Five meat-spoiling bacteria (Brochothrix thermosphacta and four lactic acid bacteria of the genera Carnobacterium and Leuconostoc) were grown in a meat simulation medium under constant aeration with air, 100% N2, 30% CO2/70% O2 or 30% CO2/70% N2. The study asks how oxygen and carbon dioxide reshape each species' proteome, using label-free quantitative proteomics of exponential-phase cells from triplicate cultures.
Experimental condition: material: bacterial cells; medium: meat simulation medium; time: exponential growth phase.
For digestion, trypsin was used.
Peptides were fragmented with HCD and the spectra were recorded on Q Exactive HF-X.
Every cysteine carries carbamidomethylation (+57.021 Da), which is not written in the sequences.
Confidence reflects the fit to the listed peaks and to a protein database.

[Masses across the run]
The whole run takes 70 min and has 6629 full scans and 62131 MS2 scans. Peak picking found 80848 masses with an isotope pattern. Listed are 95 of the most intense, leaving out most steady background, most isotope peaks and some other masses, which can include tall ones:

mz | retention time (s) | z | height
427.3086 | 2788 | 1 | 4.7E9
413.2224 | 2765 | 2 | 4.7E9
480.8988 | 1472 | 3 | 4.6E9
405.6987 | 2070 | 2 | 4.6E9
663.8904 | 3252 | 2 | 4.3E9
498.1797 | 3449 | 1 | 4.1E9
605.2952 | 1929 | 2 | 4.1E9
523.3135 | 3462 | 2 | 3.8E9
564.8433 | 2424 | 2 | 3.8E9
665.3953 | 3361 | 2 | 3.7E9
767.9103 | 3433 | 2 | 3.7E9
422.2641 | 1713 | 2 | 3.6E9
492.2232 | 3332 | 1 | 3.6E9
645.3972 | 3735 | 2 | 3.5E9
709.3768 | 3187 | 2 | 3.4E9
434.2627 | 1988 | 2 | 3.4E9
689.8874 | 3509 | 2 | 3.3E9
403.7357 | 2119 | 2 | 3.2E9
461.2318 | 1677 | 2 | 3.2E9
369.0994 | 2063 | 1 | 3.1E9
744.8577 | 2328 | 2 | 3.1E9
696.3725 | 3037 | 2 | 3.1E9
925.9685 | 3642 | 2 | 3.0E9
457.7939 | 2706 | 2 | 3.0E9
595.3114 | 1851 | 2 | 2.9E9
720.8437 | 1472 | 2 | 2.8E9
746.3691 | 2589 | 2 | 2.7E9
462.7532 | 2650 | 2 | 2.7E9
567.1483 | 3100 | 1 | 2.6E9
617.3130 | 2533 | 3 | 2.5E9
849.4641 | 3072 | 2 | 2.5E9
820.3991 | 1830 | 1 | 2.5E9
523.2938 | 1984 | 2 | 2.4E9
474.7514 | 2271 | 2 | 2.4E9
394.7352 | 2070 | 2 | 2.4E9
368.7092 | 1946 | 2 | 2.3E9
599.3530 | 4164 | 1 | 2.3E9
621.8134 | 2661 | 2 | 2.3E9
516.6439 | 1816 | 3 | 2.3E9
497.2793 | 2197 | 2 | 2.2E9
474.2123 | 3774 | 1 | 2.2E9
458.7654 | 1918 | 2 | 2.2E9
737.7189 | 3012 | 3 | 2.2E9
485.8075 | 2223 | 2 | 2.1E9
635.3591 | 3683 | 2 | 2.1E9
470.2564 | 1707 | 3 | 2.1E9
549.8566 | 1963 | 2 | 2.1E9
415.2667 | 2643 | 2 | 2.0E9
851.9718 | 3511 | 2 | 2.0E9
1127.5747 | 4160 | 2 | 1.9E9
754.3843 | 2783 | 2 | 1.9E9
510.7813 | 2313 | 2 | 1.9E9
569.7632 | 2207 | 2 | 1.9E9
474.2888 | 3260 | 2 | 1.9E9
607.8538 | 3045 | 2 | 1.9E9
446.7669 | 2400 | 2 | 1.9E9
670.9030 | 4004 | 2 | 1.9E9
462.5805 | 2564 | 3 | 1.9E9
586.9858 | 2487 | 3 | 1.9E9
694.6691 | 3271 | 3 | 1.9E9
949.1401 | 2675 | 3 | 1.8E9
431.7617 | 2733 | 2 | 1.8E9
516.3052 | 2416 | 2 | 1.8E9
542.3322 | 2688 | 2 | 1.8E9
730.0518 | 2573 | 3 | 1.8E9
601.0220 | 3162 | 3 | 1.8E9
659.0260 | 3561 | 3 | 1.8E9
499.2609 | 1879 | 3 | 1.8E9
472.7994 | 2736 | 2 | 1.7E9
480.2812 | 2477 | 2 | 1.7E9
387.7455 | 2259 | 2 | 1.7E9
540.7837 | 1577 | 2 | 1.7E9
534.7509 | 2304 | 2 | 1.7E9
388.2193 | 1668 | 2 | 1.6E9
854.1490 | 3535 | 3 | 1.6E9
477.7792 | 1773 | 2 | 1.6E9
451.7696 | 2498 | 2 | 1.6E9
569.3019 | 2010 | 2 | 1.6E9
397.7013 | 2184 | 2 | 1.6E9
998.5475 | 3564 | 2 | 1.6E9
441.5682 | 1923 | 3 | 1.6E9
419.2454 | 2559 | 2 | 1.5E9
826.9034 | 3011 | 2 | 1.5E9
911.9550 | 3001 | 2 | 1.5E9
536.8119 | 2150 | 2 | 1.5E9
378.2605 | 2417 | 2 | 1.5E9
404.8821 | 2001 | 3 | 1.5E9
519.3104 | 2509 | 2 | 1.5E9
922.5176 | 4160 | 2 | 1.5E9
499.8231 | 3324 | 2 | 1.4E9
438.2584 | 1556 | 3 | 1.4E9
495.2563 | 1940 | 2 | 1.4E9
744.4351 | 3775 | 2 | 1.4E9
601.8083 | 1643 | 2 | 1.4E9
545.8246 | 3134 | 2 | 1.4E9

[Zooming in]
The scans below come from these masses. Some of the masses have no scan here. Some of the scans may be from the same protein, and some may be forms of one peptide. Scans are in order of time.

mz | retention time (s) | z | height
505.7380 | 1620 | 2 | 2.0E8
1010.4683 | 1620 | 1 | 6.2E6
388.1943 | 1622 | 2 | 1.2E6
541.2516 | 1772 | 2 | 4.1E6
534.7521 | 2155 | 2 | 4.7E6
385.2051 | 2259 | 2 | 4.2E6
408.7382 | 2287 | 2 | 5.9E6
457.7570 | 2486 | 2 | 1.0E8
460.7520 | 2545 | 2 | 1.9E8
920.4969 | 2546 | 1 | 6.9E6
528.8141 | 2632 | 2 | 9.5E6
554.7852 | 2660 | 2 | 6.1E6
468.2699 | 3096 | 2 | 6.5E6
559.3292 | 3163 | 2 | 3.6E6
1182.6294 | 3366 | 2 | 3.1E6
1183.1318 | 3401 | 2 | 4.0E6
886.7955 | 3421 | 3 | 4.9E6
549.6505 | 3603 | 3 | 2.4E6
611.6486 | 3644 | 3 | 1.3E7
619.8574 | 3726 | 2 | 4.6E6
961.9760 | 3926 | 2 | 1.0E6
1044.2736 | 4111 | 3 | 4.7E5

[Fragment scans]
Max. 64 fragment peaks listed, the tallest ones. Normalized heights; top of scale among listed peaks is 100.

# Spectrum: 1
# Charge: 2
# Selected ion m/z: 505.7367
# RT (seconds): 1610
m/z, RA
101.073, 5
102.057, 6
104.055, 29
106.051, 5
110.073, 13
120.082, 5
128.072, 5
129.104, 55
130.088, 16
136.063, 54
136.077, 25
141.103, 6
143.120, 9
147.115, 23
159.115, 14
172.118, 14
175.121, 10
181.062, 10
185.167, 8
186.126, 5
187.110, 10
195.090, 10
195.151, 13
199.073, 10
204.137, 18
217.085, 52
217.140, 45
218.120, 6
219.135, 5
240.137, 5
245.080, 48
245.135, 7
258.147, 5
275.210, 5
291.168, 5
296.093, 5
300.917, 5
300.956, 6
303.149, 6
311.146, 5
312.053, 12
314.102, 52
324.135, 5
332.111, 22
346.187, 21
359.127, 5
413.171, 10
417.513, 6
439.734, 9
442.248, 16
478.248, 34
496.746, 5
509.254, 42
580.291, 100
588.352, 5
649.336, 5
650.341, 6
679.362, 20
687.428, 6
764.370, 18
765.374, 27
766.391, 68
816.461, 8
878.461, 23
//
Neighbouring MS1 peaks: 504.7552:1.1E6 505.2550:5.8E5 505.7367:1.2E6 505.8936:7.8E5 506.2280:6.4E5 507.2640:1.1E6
Peak annotations:
102.057,imm E
136.077,imm Y
159.115,internal SV-CO
175.121,y1
187.110,internal SV
217.085,a2
240.137,internal SVA-H2O
245.080,b2
258.147,internal SVA
314.102,b3-H2O
332.111,b3
346.187,y3
413.171,b4-H2O
509.254,y4
580.291,y5
679.362,y6
766.391,y7
Putative peptide: DESVAYGNR - 99%

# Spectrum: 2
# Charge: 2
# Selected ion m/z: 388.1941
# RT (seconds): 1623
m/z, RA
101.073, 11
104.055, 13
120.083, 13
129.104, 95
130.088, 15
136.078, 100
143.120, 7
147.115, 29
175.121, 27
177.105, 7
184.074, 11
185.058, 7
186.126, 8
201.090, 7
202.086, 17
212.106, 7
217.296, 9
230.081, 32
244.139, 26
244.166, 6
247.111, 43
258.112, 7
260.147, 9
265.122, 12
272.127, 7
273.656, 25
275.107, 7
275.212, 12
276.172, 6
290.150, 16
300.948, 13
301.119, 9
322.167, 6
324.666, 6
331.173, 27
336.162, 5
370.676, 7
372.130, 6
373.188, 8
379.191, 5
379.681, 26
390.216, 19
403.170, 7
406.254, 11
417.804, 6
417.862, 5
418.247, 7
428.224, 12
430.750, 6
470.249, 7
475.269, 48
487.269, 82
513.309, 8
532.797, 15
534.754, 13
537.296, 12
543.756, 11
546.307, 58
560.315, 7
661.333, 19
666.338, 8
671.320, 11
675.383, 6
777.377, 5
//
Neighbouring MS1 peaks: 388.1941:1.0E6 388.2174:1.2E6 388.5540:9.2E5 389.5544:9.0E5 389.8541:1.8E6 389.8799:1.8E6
Peak annotations:
175.121,y1
202.086,a2
230.081,b2
273.656,y5++
290.150,y2
301.119,b3
322.167,y6-H2O++
331.173,y6++
379.191,p-H2O++
379.681,p-NH3++
418.247,y3
475.269,y4
546.307,y5
661.333,y6
Putative peptide: NDAGKDR - 99%

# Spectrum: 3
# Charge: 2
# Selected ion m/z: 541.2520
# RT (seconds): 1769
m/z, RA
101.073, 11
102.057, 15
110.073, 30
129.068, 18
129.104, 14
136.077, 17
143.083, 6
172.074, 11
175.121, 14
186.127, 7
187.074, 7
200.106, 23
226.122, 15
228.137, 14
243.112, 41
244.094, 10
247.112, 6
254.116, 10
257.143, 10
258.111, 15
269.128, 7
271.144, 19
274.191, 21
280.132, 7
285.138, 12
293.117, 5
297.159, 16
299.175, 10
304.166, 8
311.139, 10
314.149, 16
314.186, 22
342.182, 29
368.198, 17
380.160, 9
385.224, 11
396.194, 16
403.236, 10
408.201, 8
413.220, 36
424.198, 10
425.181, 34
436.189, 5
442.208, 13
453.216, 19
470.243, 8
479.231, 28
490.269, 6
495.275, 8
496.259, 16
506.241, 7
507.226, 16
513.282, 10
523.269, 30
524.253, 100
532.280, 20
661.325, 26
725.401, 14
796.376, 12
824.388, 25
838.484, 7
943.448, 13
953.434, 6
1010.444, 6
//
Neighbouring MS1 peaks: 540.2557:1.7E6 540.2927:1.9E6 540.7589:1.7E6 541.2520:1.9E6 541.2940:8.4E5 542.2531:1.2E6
Peak annotations:
101.073,a2
102.057,imm E
129.068,b2
136.077,imm Y
175.121,y1
258.111,b3
304.166,y2
385.224,y3-H2O
403.236,y3
532.280,y4
661.325,y5
824.388,y6
953.434,y7
Putative peptide: AGEYEEVER - 99%

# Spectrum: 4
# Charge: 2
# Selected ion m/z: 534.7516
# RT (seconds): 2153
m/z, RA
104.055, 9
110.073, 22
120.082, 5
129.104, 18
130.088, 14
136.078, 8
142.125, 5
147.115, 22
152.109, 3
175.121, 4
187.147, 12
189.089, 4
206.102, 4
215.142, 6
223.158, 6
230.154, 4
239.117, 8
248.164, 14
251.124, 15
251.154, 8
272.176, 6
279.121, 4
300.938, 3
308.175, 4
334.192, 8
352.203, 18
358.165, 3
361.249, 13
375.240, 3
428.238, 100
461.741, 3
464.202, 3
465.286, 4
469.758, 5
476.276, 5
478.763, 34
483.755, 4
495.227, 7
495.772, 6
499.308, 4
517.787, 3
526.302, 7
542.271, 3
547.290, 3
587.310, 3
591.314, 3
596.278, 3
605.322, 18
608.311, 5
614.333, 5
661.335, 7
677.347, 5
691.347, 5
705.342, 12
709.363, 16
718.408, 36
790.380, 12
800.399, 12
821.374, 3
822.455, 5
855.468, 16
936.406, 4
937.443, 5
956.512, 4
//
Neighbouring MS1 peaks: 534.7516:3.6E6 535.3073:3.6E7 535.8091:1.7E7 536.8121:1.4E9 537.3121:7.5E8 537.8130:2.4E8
Peak annotations:
104.055,imm M
120.082,imm F
175.121,y1
251.124,a2
279.121,b2
375.240,y3
547.290,y5
661.335,y6
790.380,y7
937.443,y8
Putative peptide: MFENGDISR - 90%
Likely also present: LTHIEDLTK/2 at m/z 535.31, with y1 147.115, b2 215.142, y2 248.164, b3 352.203, y3 361.249, b4 465.286, y4 476.276, y5 605.322, b6 709.363, y6 718.408, y7 855.468, y8 956.512

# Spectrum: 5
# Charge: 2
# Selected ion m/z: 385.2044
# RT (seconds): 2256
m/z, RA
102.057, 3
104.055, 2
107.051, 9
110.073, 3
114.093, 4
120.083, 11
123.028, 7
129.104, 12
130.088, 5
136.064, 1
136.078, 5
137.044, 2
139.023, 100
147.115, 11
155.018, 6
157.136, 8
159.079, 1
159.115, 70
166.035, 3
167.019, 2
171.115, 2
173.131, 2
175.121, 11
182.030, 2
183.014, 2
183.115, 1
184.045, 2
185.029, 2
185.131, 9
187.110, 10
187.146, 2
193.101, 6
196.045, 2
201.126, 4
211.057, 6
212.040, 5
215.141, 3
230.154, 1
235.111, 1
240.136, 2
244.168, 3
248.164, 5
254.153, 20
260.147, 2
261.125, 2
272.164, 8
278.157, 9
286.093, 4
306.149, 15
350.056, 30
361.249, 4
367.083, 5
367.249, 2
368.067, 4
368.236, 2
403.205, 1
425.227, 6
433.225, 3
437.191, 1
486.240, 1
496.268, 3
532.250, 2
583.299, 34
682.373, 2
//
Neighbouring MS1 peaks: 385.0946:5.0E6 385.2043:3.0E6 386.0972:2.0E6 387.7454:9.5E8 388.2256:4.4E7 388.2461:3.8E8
Peak annotations:
104.055,imm M
120.083,imm F
129.104,y1-H2O
130.088,y1-NH3
147.115,y1
159.115,a2
187.110,b2
260.147,y2-H2O
278.157,y2
306.149,internal SAF
425.227,y3
437.191,internal SAFM
496.268,y4
583.299,y5
682.373,y6
Putative peptide: SVSAFMK - 99%

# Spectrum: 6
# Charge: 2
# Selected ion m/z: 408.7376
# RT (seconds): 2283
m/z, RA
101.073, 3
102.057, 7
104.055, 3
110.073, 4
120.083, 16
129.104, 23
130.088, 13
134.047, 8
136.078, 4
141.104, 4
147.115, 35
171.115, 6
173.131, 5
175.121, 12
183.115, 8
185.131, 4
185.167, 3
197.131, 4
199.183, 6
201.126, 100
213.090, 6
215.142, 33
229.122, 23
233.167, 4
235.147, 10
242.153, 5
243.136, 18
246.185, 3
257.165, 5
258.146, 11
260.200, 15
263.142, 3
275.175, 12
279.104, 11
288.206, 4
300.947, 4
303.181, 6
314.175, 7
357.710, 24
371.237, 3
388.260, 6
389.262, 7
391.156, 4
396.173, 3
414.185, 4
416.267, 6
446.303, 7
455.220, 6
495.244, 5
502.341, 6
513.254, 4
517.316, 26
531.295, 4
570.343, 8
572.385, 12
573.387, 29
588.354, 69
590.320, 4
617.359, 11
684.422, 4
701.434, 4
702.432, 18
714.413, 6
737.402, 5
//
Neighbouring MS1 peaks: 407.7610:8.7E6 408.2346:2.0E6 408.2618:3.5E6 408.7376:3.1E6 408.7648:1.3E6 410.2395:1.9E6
Peak annotations:
101.073,imm Q
175.121,y1
201.126,a2
229.122,b2
288.206,y2
416.267,y3
517.316,y4
570.343,y5-H2O
588.354,y5
701.434,y6
Putative peptide: DLATQLR - 99%

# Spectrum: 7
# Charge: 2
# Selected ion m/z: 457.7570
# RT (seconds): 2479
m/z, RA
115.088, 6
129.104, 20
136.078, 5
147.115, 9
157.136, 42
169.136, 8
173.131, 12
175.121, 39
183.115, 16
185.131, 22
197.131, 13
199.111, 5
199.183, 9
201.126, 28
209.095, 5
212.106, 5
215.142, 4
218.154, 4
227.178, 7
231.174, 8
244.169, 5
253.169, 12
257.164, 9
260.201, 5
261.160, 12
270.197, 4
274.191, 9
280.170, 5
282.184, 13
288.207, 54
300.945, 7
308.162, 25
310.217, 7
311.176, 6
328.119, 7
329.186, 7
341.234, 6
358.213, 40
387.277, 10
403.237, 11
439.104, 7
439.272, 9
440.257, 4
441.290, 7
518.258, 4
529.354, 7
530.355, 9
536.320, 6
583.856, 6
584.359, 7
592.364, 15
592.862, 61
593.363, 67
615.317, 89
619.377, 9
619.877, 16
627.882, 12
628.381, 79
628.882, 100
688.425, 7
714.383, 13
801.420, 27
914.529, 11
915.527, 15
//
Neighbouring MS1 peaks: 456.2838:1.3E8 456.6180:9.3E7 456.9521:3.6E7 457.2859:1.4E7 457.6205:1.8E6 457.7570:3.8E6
Peak annotations:
173.131,a2
175.121,y1
183.115,b2-H2O
201.126,b2
270.197,y2-H2O
282.184,b3-H2O
288.207,y2
308.162,y5++
328.119,internal PDD
403.237,y3
518.258,y4
615.317,y5
714.383,y6
801.420,y7
Putative peptide: ISVPDDIR - 99%

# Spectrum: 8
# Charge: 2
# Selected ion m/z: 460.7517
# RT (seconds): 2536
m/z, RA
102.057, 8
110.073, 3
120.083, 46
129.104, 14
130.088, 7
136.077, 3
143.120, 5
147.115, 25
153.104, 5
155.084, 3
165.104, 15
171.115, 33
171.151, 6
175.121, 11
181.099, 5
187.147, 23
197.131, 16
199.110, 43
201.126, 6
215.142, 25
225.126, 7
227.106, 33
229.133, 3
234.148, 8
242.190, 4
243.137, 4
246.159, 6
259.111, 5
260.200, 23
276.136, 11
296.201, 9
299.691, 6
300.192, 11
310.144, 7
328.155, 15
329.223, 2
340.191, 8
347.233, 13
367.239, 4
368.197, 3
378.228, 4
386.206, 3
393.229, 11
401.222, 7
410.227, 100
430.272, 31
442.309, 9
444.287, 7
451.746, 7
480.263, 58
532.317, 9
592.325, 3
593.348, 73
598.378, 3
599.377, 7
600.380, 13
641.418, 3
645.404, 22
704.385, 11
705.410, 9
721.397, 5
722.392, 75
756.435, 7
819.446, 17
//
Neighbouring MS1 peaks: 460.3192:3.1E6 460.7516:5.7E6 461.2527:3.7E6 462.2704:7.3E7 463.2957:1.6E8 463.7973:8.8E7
Peak annotations:
102.057,imm E
120.083,imm F
171.115,a2
175.121,y1
181.099,b2-H2O
199.110,b2
201.126,internal LS
215.142,internal EL-CO
225.126,internal EL-H2O
227.106,internal PE
229.133,y2-NH3
243.137,internal EL
246.159,y2
310.144,b3-H2O
328.155,b3
340.191,internal PEL
393.229,y3
401.222,y7-H2O++
410.227,y7++
451.746,p-H2O++
480.263,y4
593.348,y5
704.385,y6-H2O
722.392,y6
819.446,y7
Putative peptide: TPELSFAR - 99%

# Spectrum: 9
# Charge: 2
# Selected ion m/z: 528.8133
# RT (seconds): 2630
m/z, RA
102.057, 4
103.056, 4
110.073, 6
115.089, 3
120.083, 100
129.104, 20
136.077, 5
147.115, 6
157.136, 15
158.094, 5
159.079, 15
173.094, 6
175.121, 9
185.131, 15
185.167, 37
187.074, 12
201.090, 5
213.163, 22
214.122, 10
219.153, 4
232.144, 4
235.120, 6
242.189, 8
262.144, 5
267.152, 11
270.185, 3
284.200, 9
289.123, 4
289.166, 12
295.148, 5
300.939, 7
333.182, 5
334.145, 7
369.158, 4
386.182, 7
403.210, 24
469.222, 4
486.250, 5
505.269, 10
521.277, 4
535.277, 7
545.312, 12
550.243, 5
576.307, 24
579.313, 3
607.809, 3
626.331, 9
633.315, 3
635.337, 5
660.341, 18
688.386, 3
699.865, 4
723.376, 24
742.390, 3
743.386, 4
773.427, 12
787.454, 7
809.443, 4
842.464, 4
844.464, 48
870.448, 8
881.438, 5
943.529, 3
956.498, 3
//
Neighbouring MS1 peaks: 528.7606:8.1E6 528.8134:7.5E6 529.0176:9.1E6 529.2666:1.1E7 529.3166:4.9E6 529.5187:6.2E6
Peak annotations:
102.057,imm E
158.094,y1-NH3
175.121,y1
185.167,a2
213.163,b2
284.200,b3
545.312,y5
660.341,y6
773.427,y7
844.464,y8
943.529,y9
Putative peptide: LVALDAEVAR - 99%

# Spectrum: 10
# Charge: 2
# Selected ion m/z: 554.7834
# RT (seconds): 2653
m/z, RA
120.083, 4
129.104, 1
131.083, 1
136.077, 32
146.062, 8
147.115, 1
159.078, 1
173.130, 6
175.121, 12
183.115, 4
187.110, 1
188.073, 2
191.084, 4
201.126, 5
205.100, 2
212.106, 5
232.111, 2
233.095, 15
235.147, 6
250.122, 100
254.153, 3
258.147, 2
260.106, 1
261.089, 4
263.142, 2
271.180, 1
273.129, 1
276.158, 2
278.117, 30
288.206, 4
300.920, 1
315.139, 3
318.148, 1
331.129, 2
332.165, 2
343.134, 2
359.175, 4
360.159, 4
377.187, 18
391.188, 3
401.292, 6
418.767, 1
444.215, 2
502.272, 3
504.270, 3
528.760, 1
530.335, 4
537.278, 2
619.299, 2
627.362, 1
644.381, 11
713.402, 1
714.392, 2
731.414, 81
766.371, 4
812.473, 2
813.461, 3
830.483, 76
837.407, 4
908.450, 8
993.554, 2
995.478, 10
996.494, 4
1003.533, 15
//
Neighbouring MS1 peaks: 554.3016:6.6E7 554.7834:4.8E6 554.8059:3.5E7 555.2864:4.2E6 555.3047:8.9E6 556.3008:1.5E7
Peak annotations:
120.083,imm F
129.104,y1-H2O
147.115,y1
173.130,a2
183.115,b2-H2O
201.126,b2
254.153,b3-H2O
258.147,y2-H2O
276.158,y2
391.188,y3
504.270,y4
619.299,y5
766.371,y6
837.407,y7
908.450,y8
995.478,y9
Putative peptide: ISAAFDIDEK - 90%
Likely also present: NYVSNELLR/2 at m/z 554.30, with y1 175.121, b2 278.117, y2 288.206, b3 377.187, y3 401.292, y4 530.335, y5 644.381, y6 731.414, y7 830.483, y8 993.554

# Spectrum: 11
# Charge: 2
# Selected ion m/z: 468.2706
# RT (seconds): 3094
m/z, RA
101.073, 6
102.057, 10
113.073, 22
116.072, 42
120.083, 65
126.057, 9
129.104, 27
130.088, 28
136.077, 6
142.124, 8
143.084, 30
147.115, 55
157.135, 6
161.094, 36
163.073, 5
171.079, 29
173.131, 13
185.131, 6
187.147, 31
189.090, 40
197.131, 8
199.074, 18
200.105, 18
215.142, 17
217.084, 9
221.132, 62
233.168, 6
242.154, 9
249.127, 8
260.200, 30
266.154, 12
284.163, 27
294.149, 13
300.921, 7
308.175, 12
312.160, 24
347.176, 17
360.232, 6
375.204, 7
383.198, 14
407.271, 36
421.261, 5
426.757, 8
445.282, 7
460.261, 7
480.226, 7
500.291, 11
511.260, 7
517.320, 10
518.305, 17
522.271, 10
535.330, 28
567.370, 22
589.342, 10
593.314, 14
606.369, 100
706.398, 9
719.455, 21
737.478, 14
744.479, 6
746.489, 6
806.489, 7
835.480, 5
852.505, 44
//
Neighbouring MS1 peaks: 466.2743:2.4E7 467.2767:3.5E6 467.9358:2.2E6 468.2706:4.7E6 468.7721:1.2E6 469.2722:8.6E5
Peak annotations:
101.073,imm Q
102.057,a1
120.083,imm F
129.104,y1-H2O
130.088,y1-NH3
147.115,y1
157.135,internal IA-CO
185.131,internal IA
189.090,a2
199.074,b2-H2O
200.105,internal AQ
217.084,b2
260.200,y2
312.160,b3-H2O
347.176,internal AQF
360.232,y6++
383.198,b4-H2O
407.271,y3
460.261,internal IAQF
511.260,b5-H2O
517.320,y4-H2O
518.305,y4-NH3
535.330,y4
589.342,y5-NH3
606.369,y5
719.455,y6
806.489,y7
Putative peptide: ESIAQFLK - 99%

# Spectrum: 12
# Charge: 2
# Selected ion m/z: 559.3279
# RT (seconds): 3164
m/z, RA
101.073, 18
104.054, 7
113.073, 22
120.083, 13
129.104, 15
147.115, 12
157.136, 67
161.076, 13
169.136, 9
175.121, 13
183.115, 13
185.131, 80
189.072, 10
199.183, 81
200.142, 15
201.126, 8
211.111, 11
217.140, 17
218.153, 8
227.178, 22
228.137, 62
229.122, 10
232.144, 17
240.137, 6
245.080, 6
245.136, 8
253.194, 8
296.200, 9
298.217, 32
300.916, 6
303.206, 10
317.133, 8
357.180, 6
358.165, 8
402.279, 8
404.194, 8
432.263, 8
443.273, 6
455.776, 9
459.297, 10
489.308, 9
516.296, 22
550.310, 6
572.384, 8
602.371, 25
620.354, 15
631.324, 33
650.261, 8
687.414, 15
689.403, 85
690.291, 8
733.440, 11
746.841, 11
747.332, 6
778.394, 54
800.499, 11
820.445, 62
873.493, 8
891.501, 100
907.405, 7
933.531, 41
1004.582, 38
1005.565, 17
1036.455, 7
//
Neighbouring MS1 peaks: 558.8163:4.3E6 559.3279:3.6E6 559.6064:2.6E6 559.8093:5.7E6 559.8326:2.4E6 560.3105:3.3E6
Peak annotations:
104.054,imm M
157.136,a2
175.121,y1
185.131,b2
298.217,b3
432.263,y4
516.296,b5
602.371,y6
689.403,y7
820.445,y8
933.531,y9
Putative peptide: IALMSGLTGVR - 90%
Likely also present: GMQLDLGAIAK/2 at m/z 558.82, with y1 147.115, b2 189.072, y2 218.153, b3 317.133, y4 402.279, y5 459.297, y6 572.384, y7 687.414, y8 800.499

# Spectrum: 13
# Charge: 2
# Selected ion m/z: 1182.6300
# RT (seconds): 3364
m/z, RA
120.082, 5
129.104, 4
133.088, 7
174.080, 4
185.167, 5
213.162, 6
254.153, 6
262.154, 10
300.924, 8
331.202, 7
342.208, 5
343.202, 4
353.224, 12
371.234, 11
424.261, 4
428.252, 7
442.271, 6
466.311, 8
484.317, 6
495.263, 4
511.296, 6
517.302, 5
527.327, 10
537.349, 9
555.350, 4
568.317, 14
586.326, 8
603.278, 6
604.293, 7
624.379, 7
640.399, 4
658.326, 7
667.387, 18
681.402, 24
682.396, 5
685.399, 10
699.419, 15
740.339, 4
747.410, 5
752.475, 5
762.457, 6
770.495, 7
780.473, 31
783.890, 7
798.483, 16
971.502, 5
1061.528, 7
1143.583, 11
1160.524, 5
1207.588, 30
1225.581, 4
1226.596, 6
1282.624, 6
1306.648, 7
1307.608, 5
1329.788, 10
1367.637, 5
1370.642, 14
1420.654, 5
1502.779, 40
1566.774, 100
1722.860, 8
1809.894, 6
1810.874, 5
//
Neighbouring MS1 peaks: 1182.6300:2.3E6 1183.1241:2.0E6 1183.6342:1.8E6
Peak annotations:
129.104,y1-H2O
185.167,a2
213.162,b2
254.153,internal GVP
343.202,internal GTIA
353.224,b4-H2O
371.234,b4
466.311,b5-H2O
484.317,b5
517.302,y4
537.349,b6-H2O
555.350,b6
624.379,b7-H2O
681.402,b8-H2O
699.419,b8
747.410,y6
780.473,b9-H2O
783.890,y13++
798.483,b9
1143.583,y10-CH4SO
1207.588,y10
1306.648,y11-CH4SO
1370.642,y11
1502.779,y13-CH4SO
1566.774,y13
1722.860,y15
1809.894,y16
Putative peptide: LVGTIASGVPVYPM(ox)SEMVEQLK - 85%

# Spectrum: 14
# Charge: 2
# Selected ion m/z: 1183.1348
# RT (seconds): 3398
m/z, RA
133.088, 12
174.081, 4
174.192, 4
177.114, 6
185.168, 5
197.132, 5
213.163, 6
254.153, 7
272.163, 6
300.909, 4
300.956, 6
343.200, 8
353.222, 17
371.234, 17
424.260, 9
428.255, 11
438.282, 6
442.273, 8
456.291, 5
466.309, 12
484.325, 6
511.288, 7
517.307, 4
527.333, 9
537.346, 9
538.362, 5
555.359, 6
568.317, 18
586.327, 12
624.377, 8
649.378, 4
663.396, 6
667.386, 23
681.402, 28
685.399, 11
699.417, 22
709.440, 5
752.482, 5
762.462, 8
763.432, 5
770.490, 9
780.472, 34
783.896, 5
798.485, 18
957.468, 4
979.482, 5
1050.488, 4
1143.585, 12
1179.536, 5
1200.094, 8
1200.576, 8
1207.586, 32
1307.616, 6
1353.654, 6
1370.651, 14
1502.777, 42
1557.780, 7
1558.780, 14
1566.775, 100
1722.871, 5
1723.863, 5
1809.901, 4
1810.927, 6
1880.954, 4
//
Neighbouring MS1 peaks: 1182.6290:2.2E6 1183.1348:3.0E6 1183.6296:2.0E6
Peak annotations:
185.168,a2
197.132,internal VP
213.163,b2
254.153,internal GVP
272.163,internal GTI
343.200,internal GTIA
353.222,b4-H2O
371.234,b4
466.309,b5-H2O
484.325,b5
517.307,y4
537.346,b6-H2O
555.359,b6
624.377,b7-H2O
681.402,b8-H2O
699.417,b8
770.490,a9
780.472,b9-H2O
783.896,y13++
798.485,b9
979.482,y8
1143.585,y10-CH4SO
1207.586,y10
1370.651,y11
1502.777,y13-CH4SO
1566.775,y13
1722.871,y15
1723.863,y15 iso1
1809.901,y16
1880.954,y17
Putative peptide: LVGTIASGVPVYPMSEM(ox)VEQLK as its M+1 isotope - 80%; LVGTIASGVPVYPM(ox)SEMVEQLK as its M+1 isotope - 10%
These differ only in where the modification sits.

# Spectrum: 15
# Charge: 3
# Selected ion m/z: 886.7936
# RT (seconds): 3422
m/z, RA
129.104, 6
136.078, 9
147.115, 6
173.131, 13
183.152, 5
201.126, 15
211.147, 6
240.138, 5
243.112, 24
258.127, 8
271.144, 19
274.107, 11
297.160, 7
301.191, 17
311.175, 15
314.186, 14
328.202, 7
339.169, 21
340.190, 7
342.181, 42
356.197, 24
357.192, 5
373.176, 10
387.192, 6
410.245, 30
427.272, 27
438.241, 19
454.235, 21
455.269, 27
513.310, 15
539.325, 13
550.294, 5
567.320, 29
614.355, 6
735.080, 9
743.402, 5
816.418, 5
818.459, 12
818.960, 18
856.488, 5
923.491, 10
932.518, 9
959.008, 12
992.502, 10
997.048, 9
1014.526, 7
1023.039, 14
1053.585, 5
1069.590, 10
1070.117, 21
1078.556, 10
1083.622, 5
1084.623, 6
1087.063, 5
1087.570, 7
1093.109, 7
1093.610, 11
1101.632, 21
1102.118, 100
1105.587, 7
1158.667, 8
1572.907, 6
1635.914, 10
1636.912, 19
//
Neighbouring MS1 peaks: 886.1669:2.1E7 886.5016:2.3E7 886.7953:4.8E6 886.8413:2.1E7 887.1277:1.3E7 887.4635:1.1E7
Peak annotations:
129.104,y1-H2O
136.078,imm Y
147.115,y1
173.131,a2
201.126,b2
240.138,b3-H2O
373.176,b4
816.418,y14++
923.491,y16++
959.008,y17++
992.502,y9
1014.526,y18-NH3++
1023.039,y18++
1078.556,y19-NH3++
1087.063,y19++
1087.570,y10-H2O
1105.587,y10
Putative peptide: VTGDLQQATIYYSILSDKASDLEK - 45%; VTGDLQQATIYYSILSDKASDIEK - 45%
The sequence fits with Ile and with Leu.
Likely also present: VGNALPLENIPVGTVIHNIEM(ox)KPGK/3 at m/z 886.17, with b3 271.144, y3 301.191, b4 342.181, b5 455.269, y7 818.459, y15 1635.914

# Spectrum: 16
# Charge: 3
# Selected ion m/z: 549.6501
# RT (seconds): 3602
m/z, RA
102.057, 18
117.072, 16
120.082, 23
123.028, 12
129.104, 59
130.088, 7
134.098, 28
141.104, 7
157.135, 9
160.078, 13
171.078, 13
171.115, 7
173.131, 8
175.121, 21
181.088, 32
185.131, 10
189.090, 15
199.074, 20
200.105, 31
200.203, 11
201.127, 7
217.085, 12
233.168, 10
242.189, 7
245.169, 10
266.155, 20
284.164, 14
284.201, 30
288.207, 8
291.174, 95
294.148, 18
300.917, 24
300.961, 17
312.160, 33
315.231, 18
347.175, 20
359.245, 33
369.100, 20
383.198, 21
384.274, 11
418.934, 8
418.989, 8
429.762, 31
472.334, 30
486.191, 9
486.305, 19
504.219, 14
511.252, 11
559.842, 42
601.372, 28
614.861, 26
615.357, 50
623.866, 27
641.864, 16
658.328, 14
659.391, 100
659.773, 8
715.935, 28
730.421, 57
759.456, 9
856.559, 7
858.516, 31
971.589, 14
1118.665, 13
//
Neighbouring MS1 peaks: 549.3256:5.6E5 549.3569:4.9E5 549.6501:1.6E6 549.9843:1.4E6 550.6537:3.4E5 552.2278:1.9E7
Against scan 11, this peptide measures about 711.40 Da heavier. The peaks in common include scan 11's b2. Shifted by that mass, divided by the ion's charge: that scan's y1 to 858.516 (y7 here), y2 to 971.589 (y8 here), y3 to 1118.665 (y9 here), y6++ to 715.935 (y12++ here).
Peak annotations:
102.057,a1
120.082,imm F
157.135,internal IA-CO
173.131,internal SI-CO
175.121,y1
185.131,internal IA
189.090,a2
199.074,b2-H2O
200.105,internal AQ
201.127,internal SI
217.085,b2
242.189,internal LK
288.207,y2
312.160,b3-H2O
347.175,internal AQF
359.245,y3
383.198,b4-H2O
429.762,y7++
472.334,y4
486.305,y8++
511.252,b5-H2O
559.842,y9++
601.372,y5
614.861,y10-H2O++
615.357,y10-NH3++
623.866,y10++
658.328,b6-H2O
659.391,y11++
715.935,y12++
730.421,y6
759.456,y13++
858.516,y7
971.589,y8
1118.665,y9
Putative peptide: ESIAQFLKEEIAIR - 99%

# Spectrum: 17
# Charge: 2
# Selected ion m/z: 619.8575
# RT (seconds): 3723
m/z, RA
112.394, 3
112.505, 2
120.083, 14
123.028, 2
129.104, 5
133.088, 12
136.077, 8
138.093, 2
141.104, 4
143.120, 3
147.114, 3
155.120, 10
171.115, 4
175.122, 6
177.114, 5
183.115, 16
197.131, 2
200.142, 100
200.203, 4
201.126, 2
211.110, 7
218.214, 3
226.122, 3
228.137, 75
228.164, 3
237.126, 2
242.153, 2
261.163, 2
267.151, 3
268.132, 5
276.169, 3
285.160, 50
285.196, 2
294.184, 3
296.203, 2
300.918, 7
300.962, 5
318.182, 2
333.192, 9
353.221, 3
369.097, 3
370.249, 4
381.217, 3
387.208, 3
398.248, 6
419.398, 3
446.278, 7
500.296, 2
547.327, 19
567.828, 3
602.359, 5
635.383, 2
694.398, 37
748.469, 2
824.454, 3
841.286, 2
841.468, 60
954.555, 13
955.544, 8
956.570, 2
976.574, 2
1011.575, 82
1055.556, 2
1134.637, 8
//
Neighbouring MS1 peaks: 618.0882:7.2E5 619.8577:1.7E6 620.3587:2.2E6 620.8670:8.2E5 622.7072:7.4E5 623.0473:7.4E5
Peak annotations:
120.083,imm F
143.120,internal LG-CO
171.115,internal LG
175.122,y1
200.142,a2
211.110,b2-NH3
228.137,b2
261.163,internal LF
267.151,b3-H2O
268.132,b3-NH3
276.169,y2
285.160,b3
333.192,y3
370.249,a4
381.217,b4-NH3
398.248,b4
446.278,y4
547.327,y5
694.398,y6
841.468,y7
954.555,y8
1011.575,y9
Putative peptide: NLGLFFTLGTR - 99%

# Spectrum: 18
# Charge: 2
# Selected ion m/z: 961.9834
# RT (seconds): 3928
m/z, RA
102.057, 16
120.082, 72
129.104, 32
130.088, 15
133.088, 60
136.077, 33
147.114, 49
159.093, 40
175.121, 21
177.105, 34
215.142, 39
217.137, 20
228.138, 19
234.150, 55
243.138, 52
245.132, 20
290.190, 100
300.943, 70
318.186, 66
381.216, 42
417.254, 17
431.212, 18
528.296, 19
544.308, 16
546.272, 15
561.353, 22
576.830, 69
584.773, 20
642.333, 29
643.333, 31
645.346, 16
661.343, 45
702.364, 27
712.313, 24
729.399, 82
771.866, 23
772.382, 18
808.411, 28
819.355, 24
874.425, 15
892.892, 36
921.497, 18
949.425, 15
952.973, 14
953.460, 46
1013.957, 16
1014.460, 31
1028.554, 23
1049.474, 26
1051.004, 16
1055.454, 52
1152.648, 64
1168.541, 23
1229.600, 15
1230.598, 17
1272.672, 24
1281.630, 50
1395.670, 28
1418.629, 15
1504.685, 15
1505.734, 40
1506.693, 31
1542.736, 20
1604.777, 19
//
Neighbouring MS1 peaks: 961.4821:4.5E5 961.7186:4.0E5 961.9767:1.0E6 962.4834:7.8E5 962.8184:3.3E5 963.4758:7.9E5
Peak annotations:
102.057,imm E
120.082,imm F
129.104,y1-H2O
130.088,y1-NH3
136.077,imm Y
147.114,y1
234.150,y2
381.216,y3
584.773,b10++
642.333,y5
712.313,b6
771.866,b13++
952.973,p-H2O++
953.460,p-NH3++
1055.454,b9
1168.541,b10
1281.630,b11
1395.670,b12
1542.736,b13
Putative peptide: RGYGYDVEDLLNFFSK - 90%

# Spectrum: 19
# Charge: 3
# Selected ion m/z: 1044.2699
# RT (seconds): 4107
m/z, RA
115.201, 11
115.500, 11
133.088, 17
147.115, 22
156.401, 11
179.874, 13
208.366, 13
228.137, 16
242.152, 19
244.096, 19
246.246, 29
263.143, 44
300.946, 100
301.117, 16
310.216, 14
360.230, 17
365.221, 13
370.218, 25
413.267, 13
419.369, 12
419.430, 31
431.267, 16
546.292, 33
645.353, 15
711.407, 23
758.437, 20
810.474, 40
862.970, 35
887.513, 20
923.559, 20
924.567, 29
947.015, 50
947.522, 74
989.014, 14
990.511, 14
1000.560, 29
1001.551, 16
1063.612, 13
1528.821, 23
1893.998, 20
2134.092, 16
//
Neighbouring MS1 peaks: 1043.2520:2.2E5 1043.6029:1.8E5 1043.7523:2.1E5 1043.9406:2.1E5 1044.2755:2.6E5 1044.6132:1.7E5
Peak annotations:
147.115,y1
242.152,b2
301.117,internal DAN
360.230,y3
365.221,internal VPAP
370.218,b3
431.267,y4
546.292,y5
645.353,y6
711.407,b6
758.437,y7
810.474,b7
862.970,y16++
923.559,b8
924.567,b8 iso1
947.015,y18++
947.522,y18++ iso1
1000.560,y9
1528.821,y14
Putative peptide: LQQIEVVILTVPAPVAQETVNQLVDANVK as its M+2 isotope - 99%

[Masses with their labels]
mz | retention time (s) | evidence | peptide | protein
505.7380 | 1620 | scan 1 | DESVAYGNR | rbfA
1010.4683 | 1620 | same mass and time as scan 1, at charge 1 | DESVAYGNR | rbfA
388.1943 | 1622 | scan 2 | NDAGKDR | rex
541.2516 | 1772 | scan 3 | AGEYEEVER | PTS lactose/cellobiose transporter subunit IIA (A0AAW9JPG8)
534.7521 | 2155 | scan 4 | MFENGDISR | Cation:proton antiporter (A0AAW9JQL1)
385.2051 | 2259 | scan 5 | SVSAFMK | Cation:proton antiporter (A0AAW9JQL1)
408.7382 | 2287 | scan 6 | DLATQLR | Cation:proton antiporter (A0AAW9JQL1)
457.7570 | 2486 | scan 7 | ISVPDDIR | rex
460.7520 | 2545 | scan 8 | TPELSFAR | rbfA
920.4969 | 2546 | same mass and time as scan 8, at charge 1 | TPELSFAR | rbfA
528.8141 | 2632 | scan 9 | LVALDAEVAR | Cation:proton antiporter (A0AAW9JQL1)
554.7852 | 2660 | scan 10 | ISAAFDIDEK | rex
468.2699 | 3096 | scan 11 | ESIAQFLK | Cation:proton antiporter (A0AAW9JQL1)
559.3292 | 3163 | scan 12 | IALMSGLTGVR | Cation:proton antiporter (A0AAW9JQL1)
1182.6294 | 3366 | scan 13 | LVGTIASGVPVYPM(ox)SEMVEQLK | rex
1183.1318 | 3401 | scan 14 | LVGTIASGVPVYPMSEM(ox)VEQLK as its M+1 isotope (site uncertain) | rex
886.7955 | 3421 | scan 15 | VTGDLQQATIYYSILSDKASDLEK (I or L uncertain) | rbfA
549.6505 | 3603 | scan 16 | ESIAQFLKEEIAIR | Cation:proton antiporter (A0AAW9JQL1)
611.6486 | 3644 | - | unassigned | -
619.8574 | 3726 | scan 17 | NLGLFFTLGTR | Cation:proton antiporter (A0AAW9JQL1)
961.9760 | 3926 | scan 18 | RGYGYDVEDLLNFFSK | rex
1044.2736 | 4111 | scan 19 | LQQIEVVILTVPAPVAQETVNQLVDANVK as its M+2 isotope | rex

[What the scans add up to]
- Scans 1, 8 and 15: 3 peptides of Ribosome-binding factor A (rbfA, A0AAW9JWV3). These scans cover residues 40-63 and 88-104 of its 115 residues.
- Scans 2, 7, 10, 13, 14, 18 and 19: 6 peptides of Redox-sensing transcriptional repressor Rex (rex, A0AAW9JT97). These scans cover residues 25-31, 61-76, 111-171 and 181-188 of its 217 residues.
- Scans 4, 5, 6, 9, 11, 12, 16 and 17: 8 peptides of Cation:proton antiporter (RAK27_03795, A0AAW9JQL1). These scans cover residues 363-373, 504-527, 578-588, 612-618 and 679-694 of its 711 residues.